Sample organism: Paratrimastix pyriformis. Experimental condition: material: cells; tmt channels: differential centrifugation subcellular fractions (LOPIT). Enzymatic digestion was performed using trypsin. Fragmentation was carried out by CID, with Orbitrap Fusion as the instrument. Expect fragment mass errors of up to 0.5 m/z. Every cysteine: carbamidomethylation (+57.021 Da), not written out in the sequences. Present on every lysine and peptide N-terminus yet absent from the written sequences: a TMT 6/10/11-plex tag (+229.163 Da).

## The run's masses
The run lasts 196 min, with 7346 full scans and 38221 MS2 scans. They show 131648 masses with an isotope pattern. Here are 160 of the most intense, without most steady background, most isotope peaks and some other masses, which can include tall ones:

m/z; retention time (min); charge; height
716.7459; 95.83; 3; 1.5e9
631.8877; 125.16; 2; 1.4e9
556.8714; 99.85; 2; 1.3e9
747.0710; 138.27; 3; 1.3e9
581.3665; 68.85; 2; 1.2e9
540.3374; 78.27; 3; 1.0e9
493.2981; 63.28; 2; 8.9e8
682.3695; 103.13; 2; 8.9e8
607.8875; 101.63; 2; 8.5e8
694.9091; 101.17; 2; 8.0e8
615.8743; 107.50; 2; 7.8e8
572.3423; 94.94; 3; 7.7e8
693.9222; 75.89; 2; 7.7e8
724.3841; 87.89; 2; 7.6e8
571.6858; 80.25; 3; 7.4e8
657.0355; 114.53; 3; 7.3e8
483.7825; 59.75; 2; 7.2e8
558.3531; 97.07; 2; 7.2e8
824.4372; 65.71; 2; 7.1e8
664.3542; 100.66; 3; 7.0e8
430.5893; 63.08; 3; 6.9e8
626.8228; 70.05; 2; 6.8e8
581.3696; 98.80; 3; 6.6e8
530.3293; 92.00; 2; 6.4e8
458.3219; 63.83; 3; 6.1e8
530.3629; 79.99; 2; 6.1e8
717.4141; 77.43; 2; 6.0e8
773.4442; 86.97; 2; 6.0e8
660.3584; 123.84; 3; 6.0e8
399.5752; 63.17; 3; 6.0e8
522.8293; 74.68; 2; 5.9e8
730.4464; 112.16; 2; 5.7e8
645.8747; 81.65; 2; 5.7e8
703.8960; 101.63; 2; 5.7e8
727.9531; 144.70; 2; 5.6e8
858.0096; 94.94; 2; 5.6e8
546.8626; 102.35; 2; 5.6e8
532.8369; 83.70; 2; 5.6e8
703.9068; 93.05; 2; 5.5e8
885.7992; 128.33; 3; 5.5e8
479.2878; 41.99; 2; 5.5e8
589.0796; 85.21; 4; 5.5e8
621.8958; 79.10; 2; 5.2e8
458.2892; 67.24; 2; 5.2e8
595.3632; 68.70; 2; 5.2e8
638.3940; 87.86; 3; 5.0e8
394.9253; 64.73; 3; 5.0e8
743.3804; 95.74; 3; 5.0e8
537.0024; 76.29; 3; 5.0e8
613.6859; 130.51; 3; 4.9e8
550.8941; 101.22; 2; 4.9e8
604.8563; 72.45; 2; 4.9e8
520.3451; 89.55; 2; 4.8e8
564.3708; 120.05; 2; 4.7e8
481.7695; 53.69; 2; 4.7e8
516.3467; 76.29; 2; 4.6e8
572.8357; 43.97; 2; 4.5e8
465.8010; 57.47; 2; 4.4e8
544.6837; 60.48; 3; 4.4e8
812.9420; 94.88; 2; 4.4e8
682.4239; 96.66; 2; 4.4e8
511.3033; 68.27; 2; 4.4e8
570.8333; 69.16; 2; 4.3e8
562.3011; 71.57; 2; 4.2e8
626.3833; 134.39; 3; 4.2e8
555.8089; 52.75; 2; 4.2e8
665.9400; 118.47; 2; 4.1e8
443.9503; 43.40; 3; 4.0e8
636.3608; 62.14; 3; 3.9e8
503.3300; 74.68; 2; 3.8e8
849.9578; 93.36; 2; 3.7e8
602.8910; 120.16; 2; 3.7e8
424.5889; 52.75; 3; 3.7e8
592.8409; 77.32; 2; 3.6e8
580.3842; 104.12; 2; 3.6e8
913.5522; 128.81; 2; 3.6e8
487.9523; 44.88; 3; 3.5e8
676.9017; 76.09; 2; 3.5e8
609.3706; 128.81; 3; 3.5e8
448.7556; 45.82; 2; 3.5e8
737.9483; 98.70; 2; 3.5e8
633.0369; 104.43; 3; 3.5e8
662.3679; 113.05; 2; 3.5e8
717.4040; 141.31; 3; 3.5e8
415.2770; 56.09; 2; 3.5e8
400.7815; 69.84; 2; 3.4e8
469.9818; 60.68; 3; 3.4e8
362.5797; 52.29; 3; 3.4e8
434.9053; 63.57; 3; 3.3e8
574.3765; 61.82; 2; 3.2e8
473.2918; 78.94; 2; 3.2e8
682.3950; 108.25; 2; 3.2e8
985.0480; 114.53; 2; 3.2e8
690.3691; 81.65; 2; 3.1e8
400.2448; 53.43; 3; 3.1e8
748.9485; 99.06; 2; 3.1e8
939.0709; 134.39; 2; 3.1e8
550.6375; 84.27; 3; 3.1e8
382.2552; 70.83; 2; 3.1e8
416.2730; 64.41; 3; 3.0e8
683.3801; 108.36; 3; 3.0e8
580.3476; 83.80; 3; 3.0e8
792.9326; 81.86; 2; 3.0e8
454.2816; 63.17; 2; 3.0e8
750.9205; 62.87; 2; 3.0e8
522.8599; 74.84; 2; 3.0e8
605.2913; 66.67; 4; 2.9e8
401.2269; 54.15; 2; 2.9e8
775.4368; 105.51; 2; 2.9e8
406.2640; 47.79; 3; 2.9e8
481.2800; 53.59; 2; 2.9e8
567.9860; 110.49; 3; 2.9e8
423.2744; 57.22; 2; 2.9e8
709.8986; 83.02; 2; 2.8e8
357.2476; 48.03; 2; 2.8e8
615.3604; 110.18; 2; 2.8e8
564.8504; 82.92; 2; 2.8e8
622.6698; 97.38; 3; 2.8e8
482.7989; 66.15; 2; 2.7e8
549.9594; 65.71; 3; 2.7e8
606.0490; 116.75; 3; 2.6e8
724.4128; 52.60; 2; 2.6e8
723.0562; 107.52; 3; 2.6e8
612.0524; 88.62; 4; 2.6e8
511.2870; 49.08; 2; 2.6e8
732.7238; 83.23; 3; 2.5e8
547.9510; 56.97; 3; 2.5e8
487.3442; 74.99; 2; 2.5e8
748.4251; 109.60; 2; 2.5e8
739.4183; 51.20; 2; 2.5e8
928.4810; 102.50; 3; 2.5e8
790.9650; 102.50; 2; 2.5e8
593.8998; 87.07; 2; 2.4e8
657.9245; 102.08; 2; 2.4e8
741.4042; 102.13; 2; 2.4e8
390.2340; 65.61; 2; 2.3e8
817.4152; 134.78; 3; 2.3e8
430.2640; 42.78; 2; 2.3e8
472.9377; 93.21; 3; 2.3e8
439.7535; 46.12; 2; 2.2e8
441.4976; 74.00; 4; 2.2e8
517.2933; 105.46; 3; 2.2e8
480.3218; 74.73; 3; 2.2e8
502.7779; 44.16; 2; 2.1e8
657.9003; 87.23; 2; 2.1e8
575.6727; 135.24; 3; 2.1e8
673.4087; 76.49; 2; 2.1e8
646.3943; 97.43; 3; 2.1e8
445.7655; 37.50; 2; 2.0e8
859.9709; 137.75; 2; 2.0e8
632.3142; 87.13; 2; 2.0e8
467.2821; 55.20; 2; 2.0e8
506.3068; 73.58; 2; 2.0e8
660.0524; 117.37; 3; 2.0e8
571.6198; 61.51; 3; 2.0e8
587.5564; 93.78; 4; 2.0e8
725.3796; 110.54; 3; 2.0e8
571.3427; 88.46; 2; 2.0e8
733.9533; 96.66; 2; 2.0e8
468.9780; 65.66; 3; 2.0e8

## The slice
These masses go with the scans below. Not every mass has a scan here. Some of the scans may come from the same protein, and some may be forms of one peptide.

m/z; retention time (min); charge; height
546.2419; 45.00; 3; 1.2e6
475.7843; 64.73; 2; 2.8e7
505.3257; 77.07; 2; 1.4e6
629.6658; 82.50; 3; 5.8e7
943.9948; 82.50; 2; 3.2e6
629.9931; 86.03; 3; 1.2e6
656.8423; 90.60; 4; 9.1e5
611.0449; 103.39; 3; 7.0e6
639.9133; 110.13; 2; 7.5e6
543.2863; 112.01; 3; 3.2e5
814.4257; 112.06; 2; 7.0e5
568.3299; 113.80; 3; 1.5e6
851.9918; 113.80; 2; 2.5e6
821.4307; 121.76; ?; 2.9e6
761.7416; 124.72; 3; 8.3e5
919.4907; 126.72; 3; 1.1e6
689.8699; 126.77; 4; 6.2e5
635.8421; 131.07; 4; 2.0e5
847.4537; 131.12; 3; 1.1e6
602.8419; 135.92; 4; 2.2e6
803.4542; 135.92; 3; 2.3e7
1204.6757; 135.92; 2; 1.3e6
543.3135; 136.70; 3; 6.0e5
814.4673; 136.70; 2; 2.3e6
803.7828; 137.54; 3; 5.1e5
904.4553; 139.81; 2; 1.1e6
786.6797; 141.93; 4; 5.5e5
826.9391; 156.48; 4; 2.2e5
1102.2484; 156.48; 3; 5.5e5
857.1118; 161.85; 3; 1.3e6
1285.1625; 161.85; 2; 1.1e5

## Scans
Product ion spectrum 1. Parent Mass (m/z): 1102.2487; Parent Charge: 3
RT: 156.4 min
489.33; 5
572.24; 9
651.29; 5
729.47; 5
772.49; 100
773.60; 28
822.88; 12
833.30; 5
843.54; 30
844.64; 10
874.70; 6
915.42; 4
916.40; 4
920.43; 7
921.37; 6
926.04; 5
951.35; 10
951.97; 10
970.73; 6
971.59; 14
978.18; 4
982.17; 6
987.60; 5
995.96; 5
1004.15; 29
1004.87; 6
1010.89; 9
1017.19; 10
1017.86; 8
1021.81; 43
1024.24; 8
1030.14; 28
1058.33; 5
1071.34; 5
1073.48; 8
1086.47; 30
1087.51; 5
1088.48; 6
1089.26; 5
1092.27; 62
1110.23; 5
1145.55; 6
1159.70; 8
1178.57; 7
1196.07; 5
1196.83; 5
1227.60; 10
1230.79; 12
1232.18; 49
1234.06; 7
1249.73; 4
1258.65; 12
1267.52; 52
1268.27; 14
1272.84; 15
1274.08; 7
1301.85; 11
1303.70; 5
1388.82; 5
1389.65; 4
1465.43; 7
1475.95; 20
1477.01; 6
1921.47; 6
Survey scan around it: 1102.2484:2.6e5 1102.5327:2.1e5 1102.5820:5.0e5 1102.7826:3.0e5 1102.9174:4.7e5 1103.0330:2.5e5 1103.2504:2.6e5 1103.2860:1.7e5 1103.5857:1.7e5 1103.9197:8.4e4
Leading candidate: GSVVTCSPAAAASSPFTVLWDGAAPADLK (very high)
Protein: Uncharacterized protein (PAPYR_7833, A0ABQ8UBZ2)
Assigned peaks: 489.33 y(2)+, 772.49 y(5)+, 843.54 y(6)+, 971.59 y(8)+, 1086.47 y(9)+, 1272.84 y(10)+, 915.42 y(15)++, 1073.48 y(19)++, 572.24 b(4)+, 833.30 b(6)+, 920.43 b(7)+, 1088.48 b(9)+, 1159.70 b(10)+, 1230.79 b(11)+, 1301.85 b(12)+, 1388.82 b(13)+, 1475.95 b(14)+, 1017.19 b(19)++, 1110.23 b(20)++, 1196.07 b(22)++, 1267.52 b(24)++, 1465.43 b(28)++, 1227.60 y(23)-H2O++, 729.47 b(14)-H2O++, 951.35 b(18)-H2O++, 773.60 y(5)+ 13C, 844.64 y(6)+ 13C, 1087.51 y(9)+ 13C, 1389.65 b(13)+ 13C, 1477.01 b(14)+ 13C

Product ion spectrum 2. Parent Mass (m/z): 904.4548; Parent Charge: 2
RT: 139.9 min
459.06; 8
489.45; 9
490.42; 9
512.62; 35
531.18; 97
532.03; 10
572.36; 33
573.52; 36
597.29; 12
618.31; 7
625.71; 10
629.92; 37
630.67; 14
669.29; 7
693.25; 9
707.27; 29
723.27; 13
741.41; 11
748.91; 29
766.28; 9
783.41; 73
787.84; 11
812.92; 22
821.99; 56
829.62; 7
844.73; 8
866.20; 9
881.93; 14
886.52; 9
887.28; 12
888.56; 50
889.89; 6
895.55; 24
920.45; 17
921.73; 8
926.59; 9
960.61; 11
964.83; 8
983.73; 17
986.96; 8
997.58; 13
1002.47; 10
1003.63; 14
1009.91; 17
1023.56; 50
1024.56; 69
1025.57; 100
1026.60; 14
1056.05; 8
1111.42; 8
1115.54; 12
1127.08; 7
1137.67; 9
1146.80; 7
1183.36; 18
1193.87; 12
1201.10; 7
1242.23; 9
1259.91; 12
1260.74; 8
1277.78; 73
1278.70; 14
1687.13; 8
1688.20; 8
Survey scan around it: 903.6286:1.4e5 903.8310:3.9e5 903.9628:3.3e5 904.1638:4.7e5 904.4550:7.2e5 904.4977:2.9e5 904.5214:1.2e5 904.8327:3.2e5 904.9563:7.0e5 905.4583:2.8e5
Leading candidate: WDPLFHPAGYTQF (very high)
Protein: Uncharacterized protein (PAPYR_7833, A0ABQ8UBZ2)
Assigned peaks: 783.41 y(7)+, 920.45 y(8)+, 1277.78 y(11)+, 531.18 b(2)+, 741.41 b(4)+, 888.56 b(5)+, 1025.57 b(6)+, 821.99 b(12)++, 597.29 y(5)-H2O+, 669.29 y(6)-NH3+, 997.58 a(6)+, 895.55 p-H2O++, 532.03 b(2)+ 13C, 1026.60 b(6)+ 13C, 1278.70 y(11)+ 13C

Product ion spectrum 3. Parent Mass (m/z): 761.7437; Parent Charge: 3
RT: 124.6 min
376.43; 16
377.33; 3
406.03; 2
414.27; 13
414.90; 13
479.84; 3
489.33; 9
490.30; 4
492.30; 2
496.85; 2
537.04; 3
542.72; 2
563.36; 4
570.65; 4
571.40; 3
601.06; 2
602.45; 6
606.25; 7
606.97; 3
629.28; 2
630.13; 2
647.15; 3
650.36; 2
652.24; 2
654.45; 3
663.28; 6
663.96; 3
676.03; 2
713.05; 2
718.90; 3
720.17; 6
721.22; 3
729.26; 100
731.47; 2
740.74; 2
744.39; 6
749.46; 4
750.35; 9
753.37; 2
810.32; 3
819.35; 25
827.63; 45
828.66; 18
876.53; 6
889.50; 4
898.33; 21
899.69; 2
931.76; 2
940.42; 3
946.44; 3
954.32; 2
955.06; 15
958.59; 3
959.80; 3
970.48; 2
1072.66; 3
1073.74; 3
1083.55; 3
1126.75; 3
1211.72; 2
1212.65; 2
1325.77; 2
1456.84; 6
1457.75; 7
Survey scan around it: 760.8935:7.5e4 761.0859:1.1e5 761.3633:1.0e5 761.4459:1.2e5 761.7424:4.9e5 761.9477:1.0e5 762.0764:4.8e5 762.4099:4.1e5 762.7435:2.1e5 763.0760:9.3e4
Leading candidate: YVASCCLGANMPQLLK (very high)
Protein: Pyruvate:ferredoxin oxidoreductase (PAPYR_12211, A0ABQ8U3W5)
Assigned peaks: 376.43 y(1)+, 489.33 y(2)+, 602.45 y(3)+, 827.63 y(5)+, 414.27 y(5)++, 958.59 y(6)+, 1072.66 y(7)+, 537.04 y(7)++, 601.06 y(9)++, 492.30 b(2)+, 563.36 b(3)+, 650.36 b(4)+, 810.32 b(5)+, 970.48 b(6)+, 1083.55 b(7)+, 1211.72 b(9)+, 1325.77 b(10)+, 729.26 b(11)++, 898.33 b(14)++, 377.33 y(1)+ 13C, 828.66 y(5)+ 13C, 1212.65 b(9)+ 13C

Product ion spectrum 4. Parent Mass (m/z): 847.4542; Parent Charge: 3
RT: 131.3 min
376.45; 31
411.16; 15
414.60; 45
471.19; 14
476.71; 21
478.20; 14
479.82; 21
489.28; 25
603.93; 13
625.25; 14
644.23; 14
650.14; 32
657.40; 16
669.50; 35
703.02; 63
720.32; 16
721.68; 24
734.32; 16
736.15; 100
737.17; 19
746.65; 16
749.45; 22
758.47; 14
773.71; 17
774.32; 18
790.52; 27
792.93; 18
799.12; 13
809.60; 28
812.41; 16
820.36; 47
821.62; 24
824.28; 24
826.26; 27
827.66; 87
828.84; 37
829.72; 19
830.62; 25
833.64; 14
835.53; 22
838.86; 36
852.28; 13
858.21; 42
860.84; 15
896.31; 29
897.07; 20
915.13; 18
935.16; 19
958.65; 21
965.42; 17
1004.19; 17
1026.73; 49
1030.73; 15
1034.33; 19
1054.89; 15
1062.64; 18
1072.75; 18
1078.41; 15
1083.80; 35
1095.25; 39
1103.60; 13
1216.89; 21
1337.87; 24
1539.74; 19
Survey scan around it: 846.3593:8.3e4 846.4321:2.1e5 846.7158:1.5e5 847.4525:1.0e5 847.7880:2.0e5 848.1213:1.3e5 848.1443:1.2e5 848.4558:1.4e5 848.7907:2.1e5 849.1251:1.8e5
Relative to scan 3, the neutral mass is about 257.13 Da heavier. Shared peaks include scan 3's y(1)+, y(2)+, y(5)+, y(5)++, y(6)+ and y(7)+. Moved by the same mass, divided by the ion's charge: that scan's b(2)+ to 749.45 (b(5)+ here), b(3)+ to 820.36 (b(6)+ here), b(14)++ to 1026.73 (b(17)++ here).
Leading candidate: GTVYVASCCLGANMPQLLK (very high)
Protein: Pyruvate:ferredoxin oxidoreductase (PAPYR_12211, A0ABQ8U3W5)
Assigned peaks: 376.45 y(1)+, 489.28 y(2)+, 827.66 y(5)+, 414.60 y(5)++, 958.65 y(6)+, 479.82 y(6)++, 1072.75 y(7)+, 657.40 y(10)++, 860.84 y(13)++, 896.31 y(14)++, 650.14 b(4)+, 749.45 b(5)+, 820.36 b(6)+, 1026.73 b(17)++, 809.60 y(5)-H2O+, 828.84 y(5)+ 13C

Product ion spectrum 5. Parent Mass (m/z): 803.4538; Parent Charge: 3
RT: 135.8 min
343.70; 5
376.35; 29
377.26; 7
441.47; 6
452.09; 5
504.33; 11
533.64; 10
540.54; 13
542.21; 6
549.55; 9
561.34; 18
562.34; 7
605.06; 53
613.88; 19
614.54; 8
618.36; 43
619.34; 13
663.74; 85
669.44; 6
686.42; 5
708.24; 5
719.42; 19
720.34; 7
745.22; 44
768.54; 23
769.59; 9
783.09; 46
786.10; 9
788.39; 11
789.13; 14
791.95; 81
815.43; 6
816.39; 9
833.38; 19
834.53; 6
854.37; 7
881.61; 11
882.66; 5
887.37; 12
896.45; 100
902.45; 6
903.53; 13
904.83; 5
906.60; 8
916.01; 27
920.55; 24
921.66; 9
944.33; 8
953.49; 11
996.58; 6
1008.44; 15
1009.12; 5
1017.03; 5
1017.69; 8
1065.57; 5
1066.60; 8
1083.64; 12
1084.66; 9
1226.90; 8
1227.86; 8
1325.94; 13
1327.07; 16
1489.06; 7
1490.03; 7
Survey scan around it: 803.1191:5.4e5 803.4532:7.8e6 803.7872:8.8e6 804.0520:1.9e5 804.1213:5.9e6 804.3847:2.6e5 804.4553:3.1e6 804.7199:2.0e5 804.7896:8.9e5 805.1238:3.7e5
Leading candidate: LNVLVLDTEVYSNTGGQK (very high)
Protein: Pyruvate:ferredoxin oxidoreductase (PAPYR_12211, A0ABQ8U3W5)
Assigned peaks: 376.35 y(1)+, 504.33 y(2)+, 561.34 y(3)+, 618.36 y(4)+, 719.42 y(5)+, 833.38 y(6)+, 920.55 y(7)+, 1083.64 y(8)+, 542.21 y(8)++, 669.44 b(4)+, 768.54 b(5)+, 881.61 b(6)+, 996.58 b(7)+, 549.55 b(8)++, 613.88 b(9)++, 1325.94 b(10)+, 663.74 b(10)++, 745.22 b(11)++, 788.39 b(12)++, 896.45 b(14)++, 953.49 b(16)++, 1017.03 b(17)++, 815.43 y(6)-H2O+, 816.39 y(6)-NH3+, 902.45 y(7)-H2O+, 903.53 y(7)-NH3+, 1065.57 y(8)-H2O+, 1066.60 y(8)-NH3+, 605.06 b(9)-H2O++, 377.26 y(1)+ 13C, 562.34 y(3)+ 13C, 619.34 y(4)+ 13C, 720.34 y(5)+ 13C, 769.59 b(5)+ 13C, 834.53 y(6)+ 13C, 882.66 b(6)+ 13C, 921.66 y(7)+ 13C, 1084.66 y(8)+ 13C

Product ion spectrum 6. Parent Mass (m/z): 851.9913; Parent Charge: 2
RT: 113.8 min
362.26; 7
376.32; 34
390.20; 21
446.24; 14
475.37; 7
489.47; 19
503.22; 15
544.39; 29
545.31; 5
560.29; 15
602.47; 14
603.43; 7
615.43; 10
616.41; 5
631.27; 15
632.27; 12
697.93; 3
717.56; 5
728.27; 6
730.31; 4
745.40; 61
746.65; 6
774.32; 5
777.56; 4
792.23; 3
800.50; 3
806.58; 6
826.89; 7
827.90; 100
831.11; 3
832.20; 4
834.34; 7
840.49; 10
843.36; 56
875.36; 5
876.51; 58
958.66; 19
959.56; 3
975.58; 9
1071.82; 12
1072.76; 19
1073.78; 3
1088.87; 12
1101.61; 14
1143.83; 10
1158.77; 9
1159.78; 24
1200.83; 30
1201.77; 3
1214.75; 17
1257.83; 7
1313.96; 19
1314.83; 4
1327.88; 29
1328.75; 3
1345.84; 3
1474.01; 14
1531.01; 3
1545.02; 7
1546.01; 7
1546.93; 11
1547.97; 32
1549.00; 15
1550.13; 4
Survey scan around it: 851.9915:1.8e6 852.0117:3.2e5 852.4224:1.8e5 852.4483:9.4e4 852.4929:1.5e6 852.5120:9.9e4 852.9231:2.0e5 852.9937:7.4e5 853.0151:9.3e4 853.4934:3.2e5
Relative to scan 3, this peptide measures about 580.24 Da lighter. Shared peaks include that scan's y(1)+, y(2)+, y(3)+, y(5)+, y(6)+ and y(7)+. Moved by the same mass: scan 3's b(6)+ to 390.20 (b(1)+ here), b(7)+ to 503.22 (b(2)+ here), b(9)+ to 631.27 (b(4)+ here), b(10)+ to 745.40 (b(5)+ here).
Leading candidate: CLGANMPQLLK (very high)
Protein: Pyruvate:ferredoxin oxidoreductase (PAPYR_12211, A0ABQ8U3W5)
Assigned peaks: 376.32 y(1)+, 489.47 y(2)+, 602.47 y(3)+, 827.90 y(5)+, 958.66 y(6)+, 1072.76 y(7)+, 1143.83 y(8)+, 1200.83 y(9)+, 1313.96 y(10)+, 390.20 b(1)+, 503.22 b(2)+, 560.29 b(3)+, 631.27 b(4)+, 745.40 b(5)+, 876.51 b(6)+, 1101.61 b(8)+, 1214.75 b(9)+, 1327.88 b(10)+, 362.26 a(1)+, 475.37 a(2)+, 717.56 a(5)+, 843.36 p-H2O++, 959.56 y(6)+ 13C, 1073.78 y(7)+ 13C, 1201.77 y(9)+ 13C, 1314.83 y(10)+ 13C, 1328.75 b(10)+ 13C

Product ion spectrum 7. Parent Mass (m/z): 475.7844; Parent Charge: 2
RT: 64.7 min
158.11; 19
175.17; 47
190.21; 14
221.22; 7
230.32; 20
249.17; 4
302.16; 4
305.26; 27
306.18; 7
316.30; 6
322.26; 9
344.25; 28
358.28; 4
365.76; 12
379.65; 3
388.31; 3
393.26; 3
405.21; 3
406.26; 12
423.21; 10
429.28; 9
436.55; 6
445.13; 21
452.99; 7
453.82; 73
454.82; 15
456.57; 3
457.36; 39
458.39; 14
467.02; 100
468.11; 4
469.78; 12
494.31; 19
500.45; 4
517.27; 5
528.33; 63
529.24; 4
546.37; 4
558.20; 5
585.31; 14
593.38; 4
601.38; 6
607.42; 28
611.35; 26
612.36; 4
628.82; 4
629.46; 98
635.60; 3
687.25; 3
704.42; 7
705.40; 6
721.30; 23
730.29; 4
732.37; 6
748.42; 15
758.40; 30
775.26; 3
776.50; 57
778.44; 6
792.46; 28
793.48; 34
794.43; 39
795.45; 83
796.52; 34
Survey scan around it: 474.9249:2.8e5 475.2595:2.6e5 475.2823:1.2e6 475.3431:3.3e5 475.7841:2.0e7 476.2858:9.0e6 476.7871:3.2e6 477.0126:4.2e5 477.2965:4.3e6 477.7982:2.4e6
Leading candidate: GGLTAFR (high)
Protein: Tyrosine specific protein phosphatases domain-containing protein (PAPYR_9487, A0ABQ8U9W5)
Assigned peaks: 175.17 y(1)+, 322.26 y(2)+, 393.26 y(3)+, 494.31 y(4)+, 607.42 y(5)+, 344.25 b(2)+, 457.36 b(3)+, 629.46 b(5)+, 776.50 b(6)+, 158.11 y(1)-NH3+, 305.26 y(2)-NH3+, 611.35 b(5)-H2O+, 316.30 a(2)+, 429.28 a(3)+, 467.02 p-H2O++, 458.39 b(3)+ 13C, 612.36 b(5)-H2O+ 13C

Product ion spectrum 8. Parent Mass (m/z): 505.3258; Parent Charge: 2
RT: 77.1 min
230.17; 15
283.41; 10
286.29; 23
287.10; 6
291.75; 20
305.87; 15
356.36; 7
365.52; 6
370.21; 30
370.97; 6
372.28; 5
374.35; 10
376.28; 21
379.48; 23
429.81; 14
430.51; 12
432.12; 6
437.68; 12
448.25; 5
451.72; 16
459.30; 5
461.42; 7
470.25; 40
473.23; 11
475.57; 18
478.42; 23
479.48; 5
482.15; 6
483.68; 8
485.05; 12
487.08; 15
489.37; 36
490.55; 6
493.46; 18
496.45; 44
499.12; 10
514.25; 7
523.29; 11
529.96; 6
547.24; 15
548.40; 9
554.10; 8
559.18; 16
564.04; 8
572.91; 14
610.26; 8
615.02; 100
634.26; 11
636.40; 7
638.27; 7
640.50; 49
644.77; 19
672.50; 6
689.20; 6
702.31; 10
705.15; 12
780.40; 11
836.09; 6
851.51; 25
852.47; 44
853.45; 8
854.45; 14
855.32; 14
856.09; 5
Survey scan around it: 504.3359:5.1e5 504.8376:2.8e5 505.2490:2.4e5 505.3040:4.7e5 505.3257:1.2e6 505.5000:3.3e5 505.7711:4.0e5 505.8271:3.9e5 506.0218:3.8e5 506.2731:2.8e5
Leading candidate: not identified

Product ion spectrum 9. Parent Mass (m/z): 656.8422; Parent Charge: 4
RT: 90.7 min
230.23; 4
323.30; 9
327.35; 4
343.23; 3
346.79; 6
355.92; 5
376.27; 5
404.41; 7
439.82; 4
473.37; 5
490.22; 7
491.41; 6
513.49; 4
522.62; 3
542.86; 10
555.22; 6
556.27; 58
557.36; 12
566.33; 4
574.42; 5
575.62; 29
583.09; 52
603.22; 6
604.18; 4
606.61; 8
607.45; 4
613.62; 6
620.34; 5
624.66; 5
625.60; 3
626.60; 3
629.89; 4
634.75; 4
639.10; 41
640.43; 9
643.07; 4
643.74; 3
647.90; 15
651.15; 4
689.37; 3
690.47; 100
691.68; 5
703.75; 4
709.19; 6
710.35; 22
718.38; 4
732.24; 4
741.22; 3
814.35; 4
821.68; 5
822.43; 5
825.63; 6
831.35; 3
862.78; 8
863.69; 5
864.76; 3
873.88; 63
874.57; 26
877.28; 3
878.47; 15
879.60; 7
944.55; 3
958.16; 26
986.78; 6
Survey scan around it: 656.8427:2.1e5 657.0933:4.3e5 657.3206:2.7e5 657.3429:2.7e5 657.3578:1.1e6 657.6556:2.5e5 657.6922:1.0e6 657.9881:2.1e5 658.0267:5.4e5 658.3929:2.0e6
Leading candidate: TPGAPGPAPDATAGLVHHEMAELR (moderate)
Protein: FPL domain-containing protein (PAPYR_1333, A0ABQ8UUV5), if the peptide is right
Assigned peaks: 873.88 y(16)++, 583.09 y(16)+++, 606.61 y(17)+++, 958.16 y(18)++, 639.10 y(18)+++, 690.47 y(20)+++, 556.27 b(4)+, 710.35 b(6)+, 878.47 b(8)+, 557.36 b(4)+ 13C, 879.60 b(8)+ 13C

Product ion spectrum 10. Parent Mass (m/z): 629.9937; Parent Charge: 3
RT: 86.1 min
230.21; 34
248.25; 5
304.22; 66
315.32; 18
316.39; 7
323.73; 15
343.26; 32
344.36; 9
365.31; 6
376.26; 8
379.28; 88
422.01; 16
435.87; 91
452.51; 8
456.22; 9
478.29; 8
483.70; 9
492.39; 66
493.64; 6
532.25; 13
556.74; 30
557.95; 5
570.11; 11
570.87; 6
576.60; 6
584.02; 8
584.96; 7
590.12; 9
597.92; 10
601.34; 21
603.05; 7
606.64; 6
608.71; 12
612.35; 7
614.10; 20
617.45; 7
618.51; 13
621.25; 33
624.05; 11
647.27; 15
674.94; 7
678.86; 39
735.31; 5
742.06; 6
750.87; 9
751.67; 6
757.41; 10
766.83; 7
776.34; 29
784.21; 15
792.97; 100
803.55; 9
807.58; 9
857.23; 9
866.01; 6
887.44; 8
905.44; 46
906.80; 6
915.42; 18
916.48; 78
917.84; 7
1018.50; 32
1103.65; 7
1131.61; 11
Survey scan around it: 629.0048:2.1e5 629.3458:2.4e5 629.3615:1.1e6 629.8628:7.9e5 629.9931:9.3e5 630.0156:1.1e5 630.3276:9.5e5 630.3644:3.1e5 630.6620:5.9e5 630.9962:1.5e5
Leading candidate: VYHQLLQ[+0.9840]EDIDER (very high)
Protein: Pyruvate:ferredoxin oxidoreductase (PAPYR_12211, A0ABQ8U3W5)
Assigned peaks: 304.22 y(2)+, 532.25 y(4)+, 647.27 y(5)+, 776.34 y(6)+, 905.44 y(7)+, 1018.50 y(8)+, 1131.61 y(9)+, 315.32 b(3)++, 757.41 b(4)+, 379.28 b(4)++, 435.87 b(5)++, 556.74 b(7)++, 621.25 b(8)++, 678.86 b(9)++, 735.31 b(10)++, 792.97 b(11)++, 887.44 y(7)-H2O+, 601.34 a(3)+, 492.39 b(6)++ or b(2)+, 624.05 p-H2O+++

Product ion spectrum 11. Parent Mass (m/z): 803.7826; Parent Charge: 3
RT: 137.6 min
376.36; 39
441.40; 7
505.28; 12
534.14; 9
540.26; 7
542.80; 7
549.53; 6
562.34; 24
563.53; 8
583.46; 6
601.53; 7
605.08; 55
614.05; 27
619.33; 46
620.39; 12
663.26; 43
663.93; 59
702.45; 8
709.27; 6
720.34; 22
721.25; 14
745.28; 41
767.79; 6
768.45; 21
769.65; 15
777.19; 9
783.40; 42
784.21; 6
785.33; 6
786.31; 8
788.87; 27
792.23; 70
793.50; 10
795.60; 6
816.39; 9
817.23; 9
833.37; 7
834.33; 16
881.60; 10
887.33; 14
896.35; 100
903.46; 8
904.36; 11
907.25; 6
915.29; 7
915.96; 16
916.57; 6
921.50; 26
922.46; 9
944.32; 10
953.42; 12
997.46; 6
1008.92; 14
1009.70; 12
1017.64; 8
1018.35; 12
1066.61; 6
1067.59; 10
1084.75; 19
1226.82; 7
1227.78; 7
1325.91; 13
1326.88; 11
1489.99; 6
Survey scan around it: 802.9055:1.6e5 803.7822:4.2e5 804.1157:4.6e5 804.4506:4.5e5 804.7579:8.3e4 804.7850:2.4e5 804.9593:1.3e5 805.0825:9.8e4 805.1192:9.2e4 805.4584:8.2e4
Relative to scan 5, the neutral mass is about 0.99 Da heavier. Shared peaks include scan 5's b(9)++, b(10)+, b(10)++, b(11)++, b(12)++, b(14)++, b(16)++ and y(1)+.
Leading candidate: LNVLVLDTEVYSNTGGQ[+0.9840]K (very high)
Protein: Pyruvate:ferredoxin oxidoreductase (PAPYR_12211, A0ABQ8U3W5)
Assigned peaks: 376.36 y(1)+, 505.28 y(2)+, 562.34 y(3)+, 619.33 y(4)+, 720.34 y(5)+, 834.33 y(6)+, 921.50 y(7)+, 1084.75 y(8)+, 542.80 y(8)++, 768.45 b(5)+, 881.60 b(6)+, 1226.82 b(9)+, 614.05 b(9)++, 1325.91 b(10)+, 663.26 b(10)++, 745.28 b(11)++, 788.87 b(12)++, 896.35 b(14)++, 953.42 b(16)++, 1017.64 b(17)++, 702.45 y(5)-H2O+, 816.39 y(6)-H2O+, 903.46 y(7)-H2O+, 904.36 y(7)-NH3+, 1066.61 y(8)-H2O+, 1067.59 y(8)-NH3+, 583.46 y(9)-H2O++, 605.08 b(9)-H2O++, 563.53 y(3)+ 13C, 620.39 y(4)+ 13C, 922.46 y(7)+ 13C, 1326.88 b(10)+ 13C

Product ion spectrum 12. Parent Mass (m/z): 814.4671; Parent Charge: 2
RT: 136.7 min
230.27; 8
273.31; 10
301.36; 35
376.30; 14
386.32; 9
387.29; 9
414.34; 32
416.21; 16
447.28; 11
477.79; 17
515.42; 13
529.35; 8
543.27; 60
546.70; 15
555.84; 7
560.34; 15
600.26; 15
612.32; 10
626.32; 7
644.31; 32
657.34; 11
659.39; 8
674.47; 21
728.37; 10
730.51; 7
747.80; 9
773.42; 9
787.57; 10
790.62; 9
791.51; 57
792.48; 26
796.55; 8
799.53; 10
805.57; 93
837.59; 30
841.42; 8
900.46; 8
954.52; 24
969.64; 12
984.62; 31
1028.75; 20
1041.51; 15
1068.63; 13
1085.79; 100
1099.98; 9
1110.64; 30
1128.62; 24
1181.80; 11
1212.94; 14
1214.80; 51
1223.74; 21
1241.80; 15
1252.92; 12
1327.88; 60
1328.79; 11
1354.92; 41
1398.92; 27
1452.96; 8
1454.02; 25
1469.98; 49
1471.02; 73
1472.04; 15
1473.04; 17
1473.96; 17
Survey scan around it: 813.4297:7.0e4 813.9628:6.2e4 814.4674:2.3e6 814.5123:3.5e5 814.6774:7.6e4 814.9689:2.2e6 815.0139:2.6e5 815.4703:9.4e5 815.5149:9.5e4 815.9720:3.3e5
Leading candidate: ALETFYSSILVR (very high)
Protein: Adenylate kinase 2 (PAPYR_5183, A0ABQ8UI60)
Assigned peaks: 387.29 y(3)+, 674.47 y(6)+, 837.59 y(7)+, 984.62 y(8)+, 1085.79 y(9)+, 1214.80 y(10)+, 1327.88 y(11)+, 301.36 b(1)+, 414.34 b(2)+, 644.31 b(4)+, 791.51 b(5)+, 954.52 b(6)+, 1041.51 b(7)+, 1128.62 b(8)+, 1241.80 b(9)+, 1354.92 b(10)+, 1454.02 b(11)+, 1068.63 y(9)-NH3+, 626.32 b(4)-H2O+, 773.42 b(5)-H2O+, 1110.64 b(8)-H2O+, 1223.74 b(9)-H2O+, 273.31 a(1)+, 386.32 a(2)+, 515.42 a(3)+, 543.27 b(3)+ or y(9)++, 805.57 p-H2O++, 792.48 b(5)+ 13C, 1328.79 y(11)+ 13C

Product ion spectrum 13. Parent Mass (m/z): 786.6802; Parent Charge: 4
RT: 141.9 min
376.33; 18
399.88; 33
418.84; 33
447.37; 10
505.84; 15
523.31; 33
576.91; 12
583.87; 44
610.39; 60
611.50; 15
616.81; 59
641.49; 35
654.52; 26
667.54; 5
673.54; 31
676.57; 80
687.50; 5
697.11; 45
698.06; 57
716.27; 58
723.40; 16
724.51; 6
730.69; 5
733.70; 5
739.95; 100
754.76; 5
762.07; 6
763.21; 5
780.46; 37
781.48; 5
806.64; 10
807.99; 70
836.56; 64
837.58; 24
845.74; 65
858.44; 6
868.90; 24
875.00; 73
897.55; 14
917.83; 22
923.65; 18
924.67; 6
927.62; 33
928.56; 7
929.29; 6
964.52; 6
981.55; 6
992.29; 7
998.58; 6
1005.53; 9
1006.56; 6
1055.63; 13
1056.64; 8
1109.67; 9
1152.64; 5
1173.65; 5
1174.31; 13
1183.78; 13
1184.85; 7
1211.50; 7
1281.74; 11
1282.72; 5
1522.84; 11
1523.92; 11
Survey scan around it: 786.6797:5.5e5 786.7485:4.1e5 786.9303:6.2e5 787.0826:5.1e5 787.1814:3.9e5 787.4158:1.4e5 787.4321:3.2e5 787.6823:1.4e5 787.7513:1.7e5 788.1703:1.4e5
Leading candidate: ARPEDPDIIDPYHVLGAGAFGISFK (very high)
Protein: Choline-binding surface protein A (PAPYR_7693, A0ABQ8UF18)
Assigned peaks: 376.33 y(1)+, 523.31 y(2)+, 610.39 y(3)+, 723.40 y(4)+, 780.46 y(5)+, 927.62 y(6)+, 998.58 y(7)+, 1055.63 y(8)+, 1183.78 y(10)+, 399.88 b(5)++, 505.84 b(7)++, 676.57 b(10)++, 806.64 b(12)++, 875.00 b(13)++, 583.87 b(13)+++, 616.81 b(14)+++, 654.52 b(15)+++, 673.54 b(16)+++, 697.11 b(17)+++, 716.27 b(18)+++, 739.95 b(19)+++, 807.99 b(21)+++, 845.74 b(22)+++, 923.65 b(24)+++, 611.50 y(3)+ 13C, 724.51 y(4)+ 13C, 928.56 y(6)+ 13C, 1056.64 y(8)+ 13C, 1184.85 y(10)+ 13C

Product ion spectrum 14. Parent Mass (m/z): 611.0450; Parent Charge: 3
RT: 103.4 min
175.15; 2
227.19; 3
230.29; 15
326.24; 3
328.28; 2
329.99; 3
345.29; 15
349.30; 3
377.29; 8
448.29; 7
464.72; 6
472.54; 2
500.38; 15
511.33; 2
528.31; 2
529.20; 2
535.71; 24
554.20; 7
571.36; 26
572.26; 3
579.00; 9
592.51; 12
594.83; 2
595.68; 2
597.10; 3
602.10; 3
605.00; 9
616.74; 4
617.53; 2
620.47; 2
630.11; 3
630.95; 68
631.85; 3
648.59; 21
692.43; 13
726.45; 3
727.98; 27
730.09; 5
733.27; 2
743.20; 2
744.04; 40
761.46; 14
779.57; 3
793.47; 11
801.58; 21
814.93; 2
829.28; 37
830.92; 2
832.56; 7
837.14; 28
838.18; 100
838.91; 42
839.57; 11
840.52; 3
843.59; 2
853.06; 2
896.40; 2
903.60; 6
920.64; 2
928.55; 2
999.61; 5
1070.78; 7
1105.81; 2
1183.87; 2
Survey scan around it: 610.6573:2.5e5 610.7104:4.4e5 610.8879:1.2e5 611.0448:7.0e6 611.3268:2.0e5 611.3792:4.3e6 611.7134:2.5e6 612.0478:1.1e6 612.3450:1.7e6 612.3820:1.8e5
Leading candidate: FASLIAAKPEVAR (very high)
Protein: Pyruvate:ferredoxin oxidoreductase (PAPYR_12211, A0ABQ8U3W5)
Assigned peaks: 175.15 y(1)+, 345.29 y(3)+, 571.36 y(5)+, 928.55 y(6)+, 999.61 y(7)+, 500.38 y(7)++, 1070.78 y(8)+, 535.71 y(8)++, 1183.87 y(9)+, 592.51 y(9)++, 692.43 y(11)++, 727.98 y(12)++, 377.29 b(1)+, 448.29 b(2)+, 761.46 b(5)+, 832.56 b(6)+, 903.60 b(7)+, 630.95 b(8)++, 744.04 b(10)++, 793.47 b(11)++, 829.28 b(12)++, 349.30 a(1)+, 620.47 a(4)+, 605.00 p-H2O+++, 572.26 y(5)+ 13C

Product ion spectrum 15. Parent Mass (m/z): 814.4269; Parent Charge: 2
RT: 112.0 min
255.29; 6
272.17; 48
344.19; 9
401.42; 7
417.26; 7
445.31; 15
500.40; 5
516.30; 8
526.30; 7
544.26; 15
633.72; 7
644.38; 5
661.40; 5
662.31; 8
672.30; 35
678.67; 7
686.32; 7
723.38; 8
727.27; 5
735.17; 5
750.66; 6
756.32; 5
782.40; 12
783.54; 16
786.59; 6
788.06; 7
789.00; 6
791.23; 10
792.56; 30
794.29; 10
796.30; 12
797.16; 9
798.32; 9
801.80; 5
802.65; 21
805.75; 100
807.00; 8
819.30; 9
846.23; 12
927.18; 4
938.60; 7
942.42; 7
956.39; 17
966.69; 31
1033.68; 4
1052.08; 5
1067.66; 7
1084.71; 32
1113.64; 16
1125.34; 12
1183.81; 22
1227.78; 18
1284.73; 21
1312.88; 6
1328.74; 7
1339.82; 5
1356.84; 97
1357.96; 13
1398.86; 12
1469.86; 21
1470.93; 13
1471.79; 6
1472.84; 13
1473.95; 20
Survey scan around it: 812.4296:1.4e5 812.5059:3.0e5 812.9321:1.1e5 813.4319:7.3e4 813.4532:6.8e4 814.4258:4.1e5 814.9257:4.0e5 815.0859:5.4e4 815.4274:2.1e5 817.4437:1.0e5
Leading candidate: NTVQFFFNEPR (very high)
Protein: FPL domain-containing protein (PAPYR_1333, A0ABQ8UUV5)
Assigned peaks: 272.17 y(2)+, 401.42 y(3)+, 662.31 y(5)+, 956.39 y(7)+, 1084.71 y(8)+, 1183.81 y(9)+, 1284.73 y(10)+, 344.19 b(1)+, 445.31 b(2)+, 544.26 b(3)+, 672.30 b(4)+, 819.30 b(5)+, 966.69 b(6)+, 1113.64 b(7)+, 1227.78 b(8)+, 1356.84 b(9)+, 255.29 y(2)-NH3+, 792.56 y(6)-NH3+, 1067.66 y(8)-NH3+, 526.30 b(3)-H2O+, 1339.82 b(9)-NH3+, 417.26 a(2)+, 516.30 a(3)+, 1328.74 a(9)+, 805.75 p-H2O++, 1357.96 b(9)+ 13C

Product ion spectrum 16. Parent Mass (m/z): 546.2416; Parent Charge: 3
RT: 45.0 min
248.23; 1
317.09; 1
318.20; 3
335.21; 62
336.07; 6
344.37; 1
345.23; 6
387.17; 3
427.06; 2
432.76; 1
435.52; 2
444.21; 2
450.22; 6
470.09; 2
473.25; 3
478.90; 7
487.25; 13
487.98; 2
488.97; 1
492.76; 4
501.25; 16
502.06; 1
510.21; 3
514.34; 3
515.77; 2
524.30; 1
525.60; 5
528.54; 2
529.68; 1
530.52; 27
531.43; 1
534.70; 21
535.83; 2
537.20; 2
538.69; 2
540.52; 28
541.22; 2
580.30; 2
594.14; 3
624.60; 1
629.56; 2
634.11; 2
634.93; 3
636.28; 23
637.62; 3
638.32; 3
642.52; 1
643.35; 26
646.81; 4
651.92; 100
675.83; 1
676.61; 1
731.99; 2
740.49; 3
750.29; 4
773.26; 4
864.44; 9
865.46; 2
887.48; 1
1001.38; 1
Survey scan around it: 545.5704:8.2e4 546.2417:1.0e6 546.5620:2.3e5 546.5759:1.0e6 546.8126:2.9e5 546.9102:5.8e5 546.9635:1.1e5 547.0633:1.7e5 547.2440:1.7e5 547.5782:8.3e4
Leading candidate: DQYNNHWDCR (very high)
Protein: Uncharacterized protein (PAPYR_7833, A0ABQ8UBZ2)
Assigned peaks: 335.21 y(2)+, 450.22 y(3)+, 636.28 y(4)+, 773.26 y(5)+, 387.17 y(5)++, 444.21 y(6)++, 646.81 y(9)++, 345.23 b(1)+, 473.25 b(2)+, 750.29 b(4)+, 864.44 b(5)+, 651.92 b(8)++, 318.20 y(2)-NH3+, 501.25 y(7)++ or b(6)++, 540.52 p-H2O+++, 865.46 b(5)+ 13C

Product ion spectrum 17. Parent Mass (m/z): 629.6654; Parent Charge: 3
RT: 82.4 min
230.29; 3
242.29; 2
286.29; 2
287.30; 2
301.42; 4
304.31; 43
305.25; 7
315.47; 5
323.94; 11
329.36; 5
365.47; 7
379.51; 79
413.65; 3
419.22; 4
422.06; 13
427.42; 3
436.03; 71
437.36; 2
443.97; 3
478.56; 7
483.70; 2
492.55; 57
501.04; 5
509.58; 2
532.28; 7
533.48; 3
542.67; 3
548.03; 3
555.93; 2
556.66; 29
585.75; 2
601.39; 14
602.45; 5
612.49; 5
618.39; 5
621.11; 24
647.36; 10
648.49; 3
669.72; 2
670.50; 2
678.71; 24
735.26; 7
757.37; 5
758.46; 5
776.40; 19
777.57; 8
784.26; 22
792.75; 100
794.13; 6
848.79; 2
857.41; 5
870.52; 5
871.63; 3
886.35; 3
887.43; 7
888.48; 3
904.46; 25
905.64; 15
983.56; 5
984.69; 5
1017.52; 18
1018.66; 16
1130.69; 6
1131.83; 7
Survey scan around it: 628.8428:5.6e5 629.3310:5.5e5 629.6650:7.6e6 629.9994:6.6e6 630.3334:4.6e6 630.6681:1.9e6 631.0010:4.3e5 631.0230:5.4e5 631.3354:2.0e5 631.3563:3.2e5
Relative to scan 10, this peptide measures about 0.98 Da lighter. Shared peaks include scan 10's b(5)++, b(7)++, b(9)++, b(11)++, y(2)+, y(4)+, y(5)+ and y(6)+.
Leading candidate: VYHQLLQEDIDER (very high)
Protein: Pyruvate:ferredoxin oxidoreductase (PAPYR_12211, A0ABQ8U3W5)
Assigned peaks: 304.31 y(2)+, 419.22 y(3)+, 532.28 y(4)+, 647.36 y(5)+, 776.40 y(6)+, 904.46 y(7)+, 1017.52 y(8)+, 1130.69 y(9)+, 329.36 b(1)+, 757.37 b(4)+, 379.51 b(4)++, 870.52 b(5)+, 436.03 b(5)++, 983.56 b(6)+, 492.55 b(6)++, 556.66 b(7)++, 678.71 b(9)++, 792.75 b(11)++, 887.43 y(7)-NH3+, 601.39 a(3)+, 621.11 b(8)++ or y(10)-H2O++, 648.49 y(5)+ 13C, 777.57 y(6)+ 13C, 871.63 b(5)+ 13C, 888.48 y(7)-NH3+ 13C, 905.64 y(7)+ 13C

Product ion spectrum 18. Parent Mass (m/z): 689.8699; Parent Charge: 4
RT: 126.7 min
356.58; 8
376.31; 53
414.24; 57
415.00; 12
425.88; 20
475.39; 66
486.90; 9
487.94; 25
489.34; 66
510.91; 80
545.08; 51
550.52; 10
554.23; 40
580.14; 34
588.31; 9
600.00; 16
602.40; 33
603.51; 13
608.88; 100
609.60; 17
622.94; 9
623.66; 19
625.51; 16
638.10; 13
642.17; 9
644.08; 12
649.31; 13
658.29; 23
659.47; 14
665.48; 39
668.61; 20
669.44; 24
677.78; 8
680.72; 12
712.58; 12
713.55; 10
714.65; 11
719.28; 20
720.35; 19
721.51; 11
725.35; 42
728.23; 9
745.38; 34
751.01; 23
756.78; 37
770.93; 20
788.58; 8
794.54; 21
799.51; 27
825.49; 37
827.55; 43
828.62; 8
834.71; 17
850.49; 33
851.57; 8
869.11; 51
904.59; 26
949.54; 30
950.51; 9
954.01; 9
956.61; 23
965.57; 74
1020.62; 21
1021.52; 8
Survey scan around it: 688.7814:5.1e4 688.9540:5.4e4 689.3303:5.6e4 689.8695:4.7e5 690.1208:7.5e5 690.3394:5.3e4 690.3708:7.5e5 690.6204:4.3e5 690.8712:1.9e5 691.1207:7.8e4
Compared with scan 4, the neutral mass is about 216.11 Da heavier. The peaks in common include that scan's y(1)+, y(2)+, y(5)+ and y(5)++.
Leading candidate: SLGTVYVASCCLGANM[+15.9949]PQLLK (very high)
Protein: Pyruvate:ferredoxin oxidoreductase (PAPYR_12211, A0ABQ8U3W5)
Assigned peaks: 376.31 y(1)+, 489.34 y(2)+, 602.40 y(3)+, 827.55 y(5)+, 414.24 y(5)++, 487.94 y(6)++, 608.88 y(9)++, 665.48 y(10)++, 745.38 y(11)++, 825.49 y(12)++, 869.11 y(13)++, 904.59 y(14)++, 954.01 y(15)++, 588.31 b(4)+, 850.49 b(6)+, 949.54 b(7)+, 1020.62 b(8)+, 770.93 b(12)++, 799.51 b(13)++, 965.57 b(16)++, 669.44 b(5)-H2O+, 625.51 b(10)-H2O++, 956.61 y(6)-H2O+ or b(16)-H2O++, 603.51 y(3)+ 13C, 828.62 y(5)+ 13C, 851.57 b(6)+ 13C, 950.51 b(7)+ 13C, 1021.52 b(8)+ 13C

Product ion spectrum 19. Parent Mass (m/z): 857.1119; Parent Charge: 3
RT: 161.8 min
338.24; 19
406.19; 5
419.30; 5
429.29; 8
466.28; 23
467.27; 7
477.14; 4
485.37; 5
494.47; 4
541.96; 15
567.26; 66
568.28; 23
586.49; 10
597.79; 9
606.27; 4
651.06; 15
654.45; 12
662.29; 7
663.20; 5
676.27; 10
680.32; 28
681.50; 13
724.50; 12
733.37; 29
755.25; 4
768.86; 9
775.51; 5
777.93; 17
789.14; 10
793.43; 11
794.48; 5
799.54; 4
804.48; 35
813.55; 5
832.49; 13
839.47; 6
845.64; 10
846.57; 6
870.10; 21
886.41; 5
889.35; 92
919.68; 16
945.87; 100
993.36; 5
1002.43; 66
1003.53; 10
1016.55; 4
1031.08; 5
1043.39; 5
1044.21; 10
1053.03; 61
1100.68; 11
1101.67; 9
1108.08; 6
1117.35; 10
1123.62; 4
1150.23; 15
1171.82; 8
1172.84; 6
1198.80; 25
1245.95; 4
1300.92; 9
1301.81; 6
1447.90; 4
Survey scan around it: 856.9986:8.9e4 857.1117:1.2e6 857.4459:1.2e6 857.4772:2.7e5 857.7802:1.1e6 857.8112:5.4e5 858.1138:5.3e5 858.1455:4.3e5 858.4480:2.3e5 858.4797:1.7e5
Leading candidate: QAPAGTMTLAEFEEALLTQYR (very high)
Protein: Cell growth-regulating nucleolar protein (PAPYR_3892, A0ABQ8UN06)
Assigned peaks: 338.24 y(2)+, 466.28 y(3)+, 567.26 y(4)+, 680.32 y(5)+, 793.43 y(6)+, 429.29 b(2)+, 654.45 b(5)+, 886.41 b(7)+, 1100.68 b(9)+, 1171.82 b(10)+, 586.49 b(10)++, 1300.92 b(11)+, 651.06 b(11)++, 1447.90 b(12)+, 724.50 b(12)++, 789.14 b(13)++, 889.35 b(15)++, 945.87 b(16)++, 1002.43 b(17)++, 1053.03 b(18)++, 662.29 y(5)-H2O+, 775.51 y(6)-H2O+, 467.27 y(3)+ 13C, 568.28 y(4)+ 13C, 681.50 y(5)+ 13C, 794.48 y(6)+ 13C, 1101.67 b(9)+ 13C, 1172.84 b(10)+ 13C, 1301.81 b(11)+ 13C

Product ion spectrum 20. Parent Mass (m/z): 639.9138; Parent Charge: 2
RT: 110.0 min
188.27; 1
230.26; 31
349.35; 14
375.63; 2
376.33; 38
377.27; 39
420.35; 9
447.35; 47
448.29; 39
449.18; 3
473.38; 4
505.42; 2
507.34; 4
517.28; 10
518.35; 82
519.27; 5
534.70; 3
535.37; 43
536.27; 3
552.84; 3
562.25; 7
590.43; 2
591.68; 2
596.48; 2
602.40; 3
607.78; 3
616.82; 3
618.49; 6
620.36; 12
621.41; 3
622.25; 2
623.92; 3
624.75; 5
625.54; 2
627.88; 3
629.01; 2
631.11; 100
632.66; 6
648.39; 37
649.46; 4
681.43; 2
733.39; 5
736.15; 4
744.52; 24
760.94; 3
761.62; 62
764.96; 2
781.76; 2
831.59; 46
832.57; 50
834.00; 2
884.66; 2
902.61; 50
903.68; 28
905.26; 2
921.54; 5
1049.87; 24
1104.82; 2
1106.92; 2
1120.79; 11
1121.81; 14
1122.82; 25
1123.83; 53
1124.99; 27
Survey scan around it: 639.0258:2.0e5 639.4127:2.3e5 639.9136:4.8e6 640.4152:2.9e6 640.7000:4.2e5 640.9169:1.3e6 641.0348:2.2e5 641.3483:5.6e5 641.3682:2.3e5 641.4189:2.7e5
Against scan 14, this peptide measures about 552.30 Da lighter. Recurring here: scan 14's b(1)+, b(5)+ and b(6)+. Moved by the same mass: scan 14's y(6)+ to 376.33 (y(1)+ here), y(7)+ to 447.35 (y(2)+ here), y(8)+ to 518.35 (y(3)+ here).
Leading candidate: FASLIAAK (very high)
Protein: Pyruvate:ferredoxin oxidoreductase (PAPYR_12211, A0ABQ8U3W5)
Assigned peaks: 376.33 y(1)+, 447.35 y(2)+, 518.35 y(3)+, 744.52 y(5)+, 831.59 y(6)+, 902.61 y(7)+, 377.27 b(1)+, 535.37 b(3)+, 648.39 b(4)+, 761.62 b(5)+, 832.57 b(6)+, 517.28 b(3)-H2O+, 349.35 a(1)+, 420.35 a(2)+, 507.34 a(3)+, 620.36 a(4)+, 631.11 p-H2O++, 519.27 y(3)+ 13C, 536.27 b(3)+ 13C, 649.46 b(4)+ 13C

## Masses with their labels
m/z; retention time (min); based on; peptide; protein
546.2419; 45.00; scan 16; DQYNNHWDCR; Uncharacterized protein (A0ABQ8UBZ2)
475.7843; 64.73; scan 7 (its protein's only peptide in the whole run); GGLTAFR; Tyrosine specific protein phosphatases domain-containing protein (A0ABQ8U9W5) (rests on one peptide)
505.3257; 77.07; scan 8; unknown; -
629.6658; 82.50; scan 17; VYHQLLQEDIDER; Pyruvate:ferredoxin oxidoreductase (A0ABQ8U3W5)
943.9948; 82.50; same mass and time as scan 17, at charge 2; VYHQLLQEDIDER; Pyruvate:ferredoxin oxidoreductase (A0ABQ8U3W5)
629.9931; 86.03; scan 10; VYHQLLQ[+0.9840]EDIDER; Pyruvate:ferredoxin oxidoreductase (A0ABQ8U3W5)
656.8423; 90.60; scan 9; TPGAPGPAPDATAGLVHHEMAELR (uncertain); FPL domain-containing protein (A0ABQ8UUV5), if the peptide is right
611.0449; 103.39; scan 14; FASLIAAKPEVAR; Pyruvate:ferredoxin oxidoreductase (A0ABQ8U3W5)
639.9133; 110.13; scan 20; FASLIAAK; Pyruvate:ferredoxin oxidoreductase (A0ABQ8U3W5)
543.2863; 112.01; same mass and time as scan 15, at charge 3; NTVQFFFNEPR; FPL domain-containing protein (A0ABQ8UUV5)
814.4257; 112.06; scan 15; NTVQFFFNEPR; FPL domain-containing protein (A0ABQ8UUV5)
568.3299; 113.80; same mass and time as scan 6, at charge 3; CLGANMPQLLK; Pyruvate:ferredoxin oxidoreductase (A0ABQ8U3W5)
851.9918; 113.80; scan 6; CLGANMPQLLK; Pyruvate:ferredoxin oxidoreductase (A0ABQ8U3W5)
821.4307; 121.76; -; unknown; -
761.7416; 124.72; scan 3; YVASCCLGANMPQLLK; Pyruvate:ferredoxin oxidoreductase (A0ABQ8U3W5)
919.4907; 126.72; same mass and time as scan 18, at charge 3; SLGTVYVASCCLGANM[+15.9949]PQLLK; Pyruvate:ferredoxin oxidoreductase (A0ABQ8U3W5)
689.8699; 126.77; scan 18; SLGTVYVASCCLGANM[+15.9949]PQLLK; Pyruvate:ferredoxin oxidoreductase (A0ABQ8U3W5)
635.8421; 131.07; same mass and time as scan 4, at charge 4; GTVYVASCCLGANMPQLLK; Pyruvate:ferredoxin oxidoreductase (A0ABQ8U3W5)
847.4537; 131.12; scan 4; GTVYVASCCLGANMPQLLK; Pyruvate:ferredoxin oxidoreductase (A0ABQ8U3W5)
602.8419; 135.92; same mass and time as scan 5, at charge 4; LNVLVLDTEVYSNTGGQK; Pyruvate:ferredoxin oxidoreductase (A0ABQ8U3W5)
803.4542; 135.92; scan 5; LNVLVLDTEVYSNTGGQK; Pyruvate:ferredoxin oxidoreductase (A0ABQ8U3W5)
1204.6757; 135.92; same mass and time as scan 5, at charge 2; LNVLVLDTEVYSNTGGQK; Pyruvate:ferredoxin oxidoreductase (A0ABQ8U3W5)
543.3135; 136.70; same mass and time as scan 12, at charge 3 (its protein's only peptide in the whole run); ALETFYSSILVR; Adenylate kinase 2 (A0ABQ8UI60) (rests on one peptide)
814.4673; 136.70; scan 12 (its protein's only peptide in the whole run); ALETFYSSILVR; Adenylate kinase 2 (A0ABQ8UI60) (rests on one peptide)
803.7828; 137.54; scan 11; LNVLVLDTEVYSNTGGQ[+0.9840]K; Pyruvate:ferredoxin oxidoreductase (A0ABQ8U3W5)
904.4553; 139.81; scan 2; WDPLFHPAGYTQF; Uncharacterized protein (A0ABQ8UBZ2)
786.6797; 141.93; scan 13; ARPEDPDIIDPYHVLGAGAFGISFK; Choline-binding surface protein A (A0ABQ8UF18)
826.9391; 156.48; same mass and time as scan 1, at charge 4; GSVVTCSPAAAASSPFTVLWDGAAPADLK; Uncharacterized protein (A0ABQ8UBZ2)
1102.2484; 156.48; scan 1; GSVVTCSPAAAASSPFTVLWDGAAPADLK; Uncharacterized protein (A0ABQ8UBZ2)
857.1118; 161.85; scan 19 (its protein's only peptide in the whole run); QAPAGTMTLAEFEEALLTQYR; Cell growth-regulating nucleolar protein (A0ABQ8UN06) (rests on one peptide)
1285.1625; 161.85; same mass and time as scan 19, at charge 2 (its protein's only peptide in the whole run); QAPAGTMTLAEFEEALLTQYR; Cell growth-regulating nucleolar protein (A0ABQ8UN06) (rests on one peptide)

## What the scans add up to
- Scans 1, 2 and 16: 3 peptides of Uncharacterized protein (PAPYR_7833, A0ABQ8UBZ2). These scans cover residues 382-391, 393-405 and 1180-1208 of its 1561 residues.
- Scans 3, 4, 5, 6, 10, 11, 14, 17, 18 and 20: 8 peptides of Pyruvate:ferredoxin oxidoreductase (PAPYR_12211, A0ABQ8U3W5). These scans cover residues 1712-1729, 1759-1779 and 1791-1816 of its 1870 residues.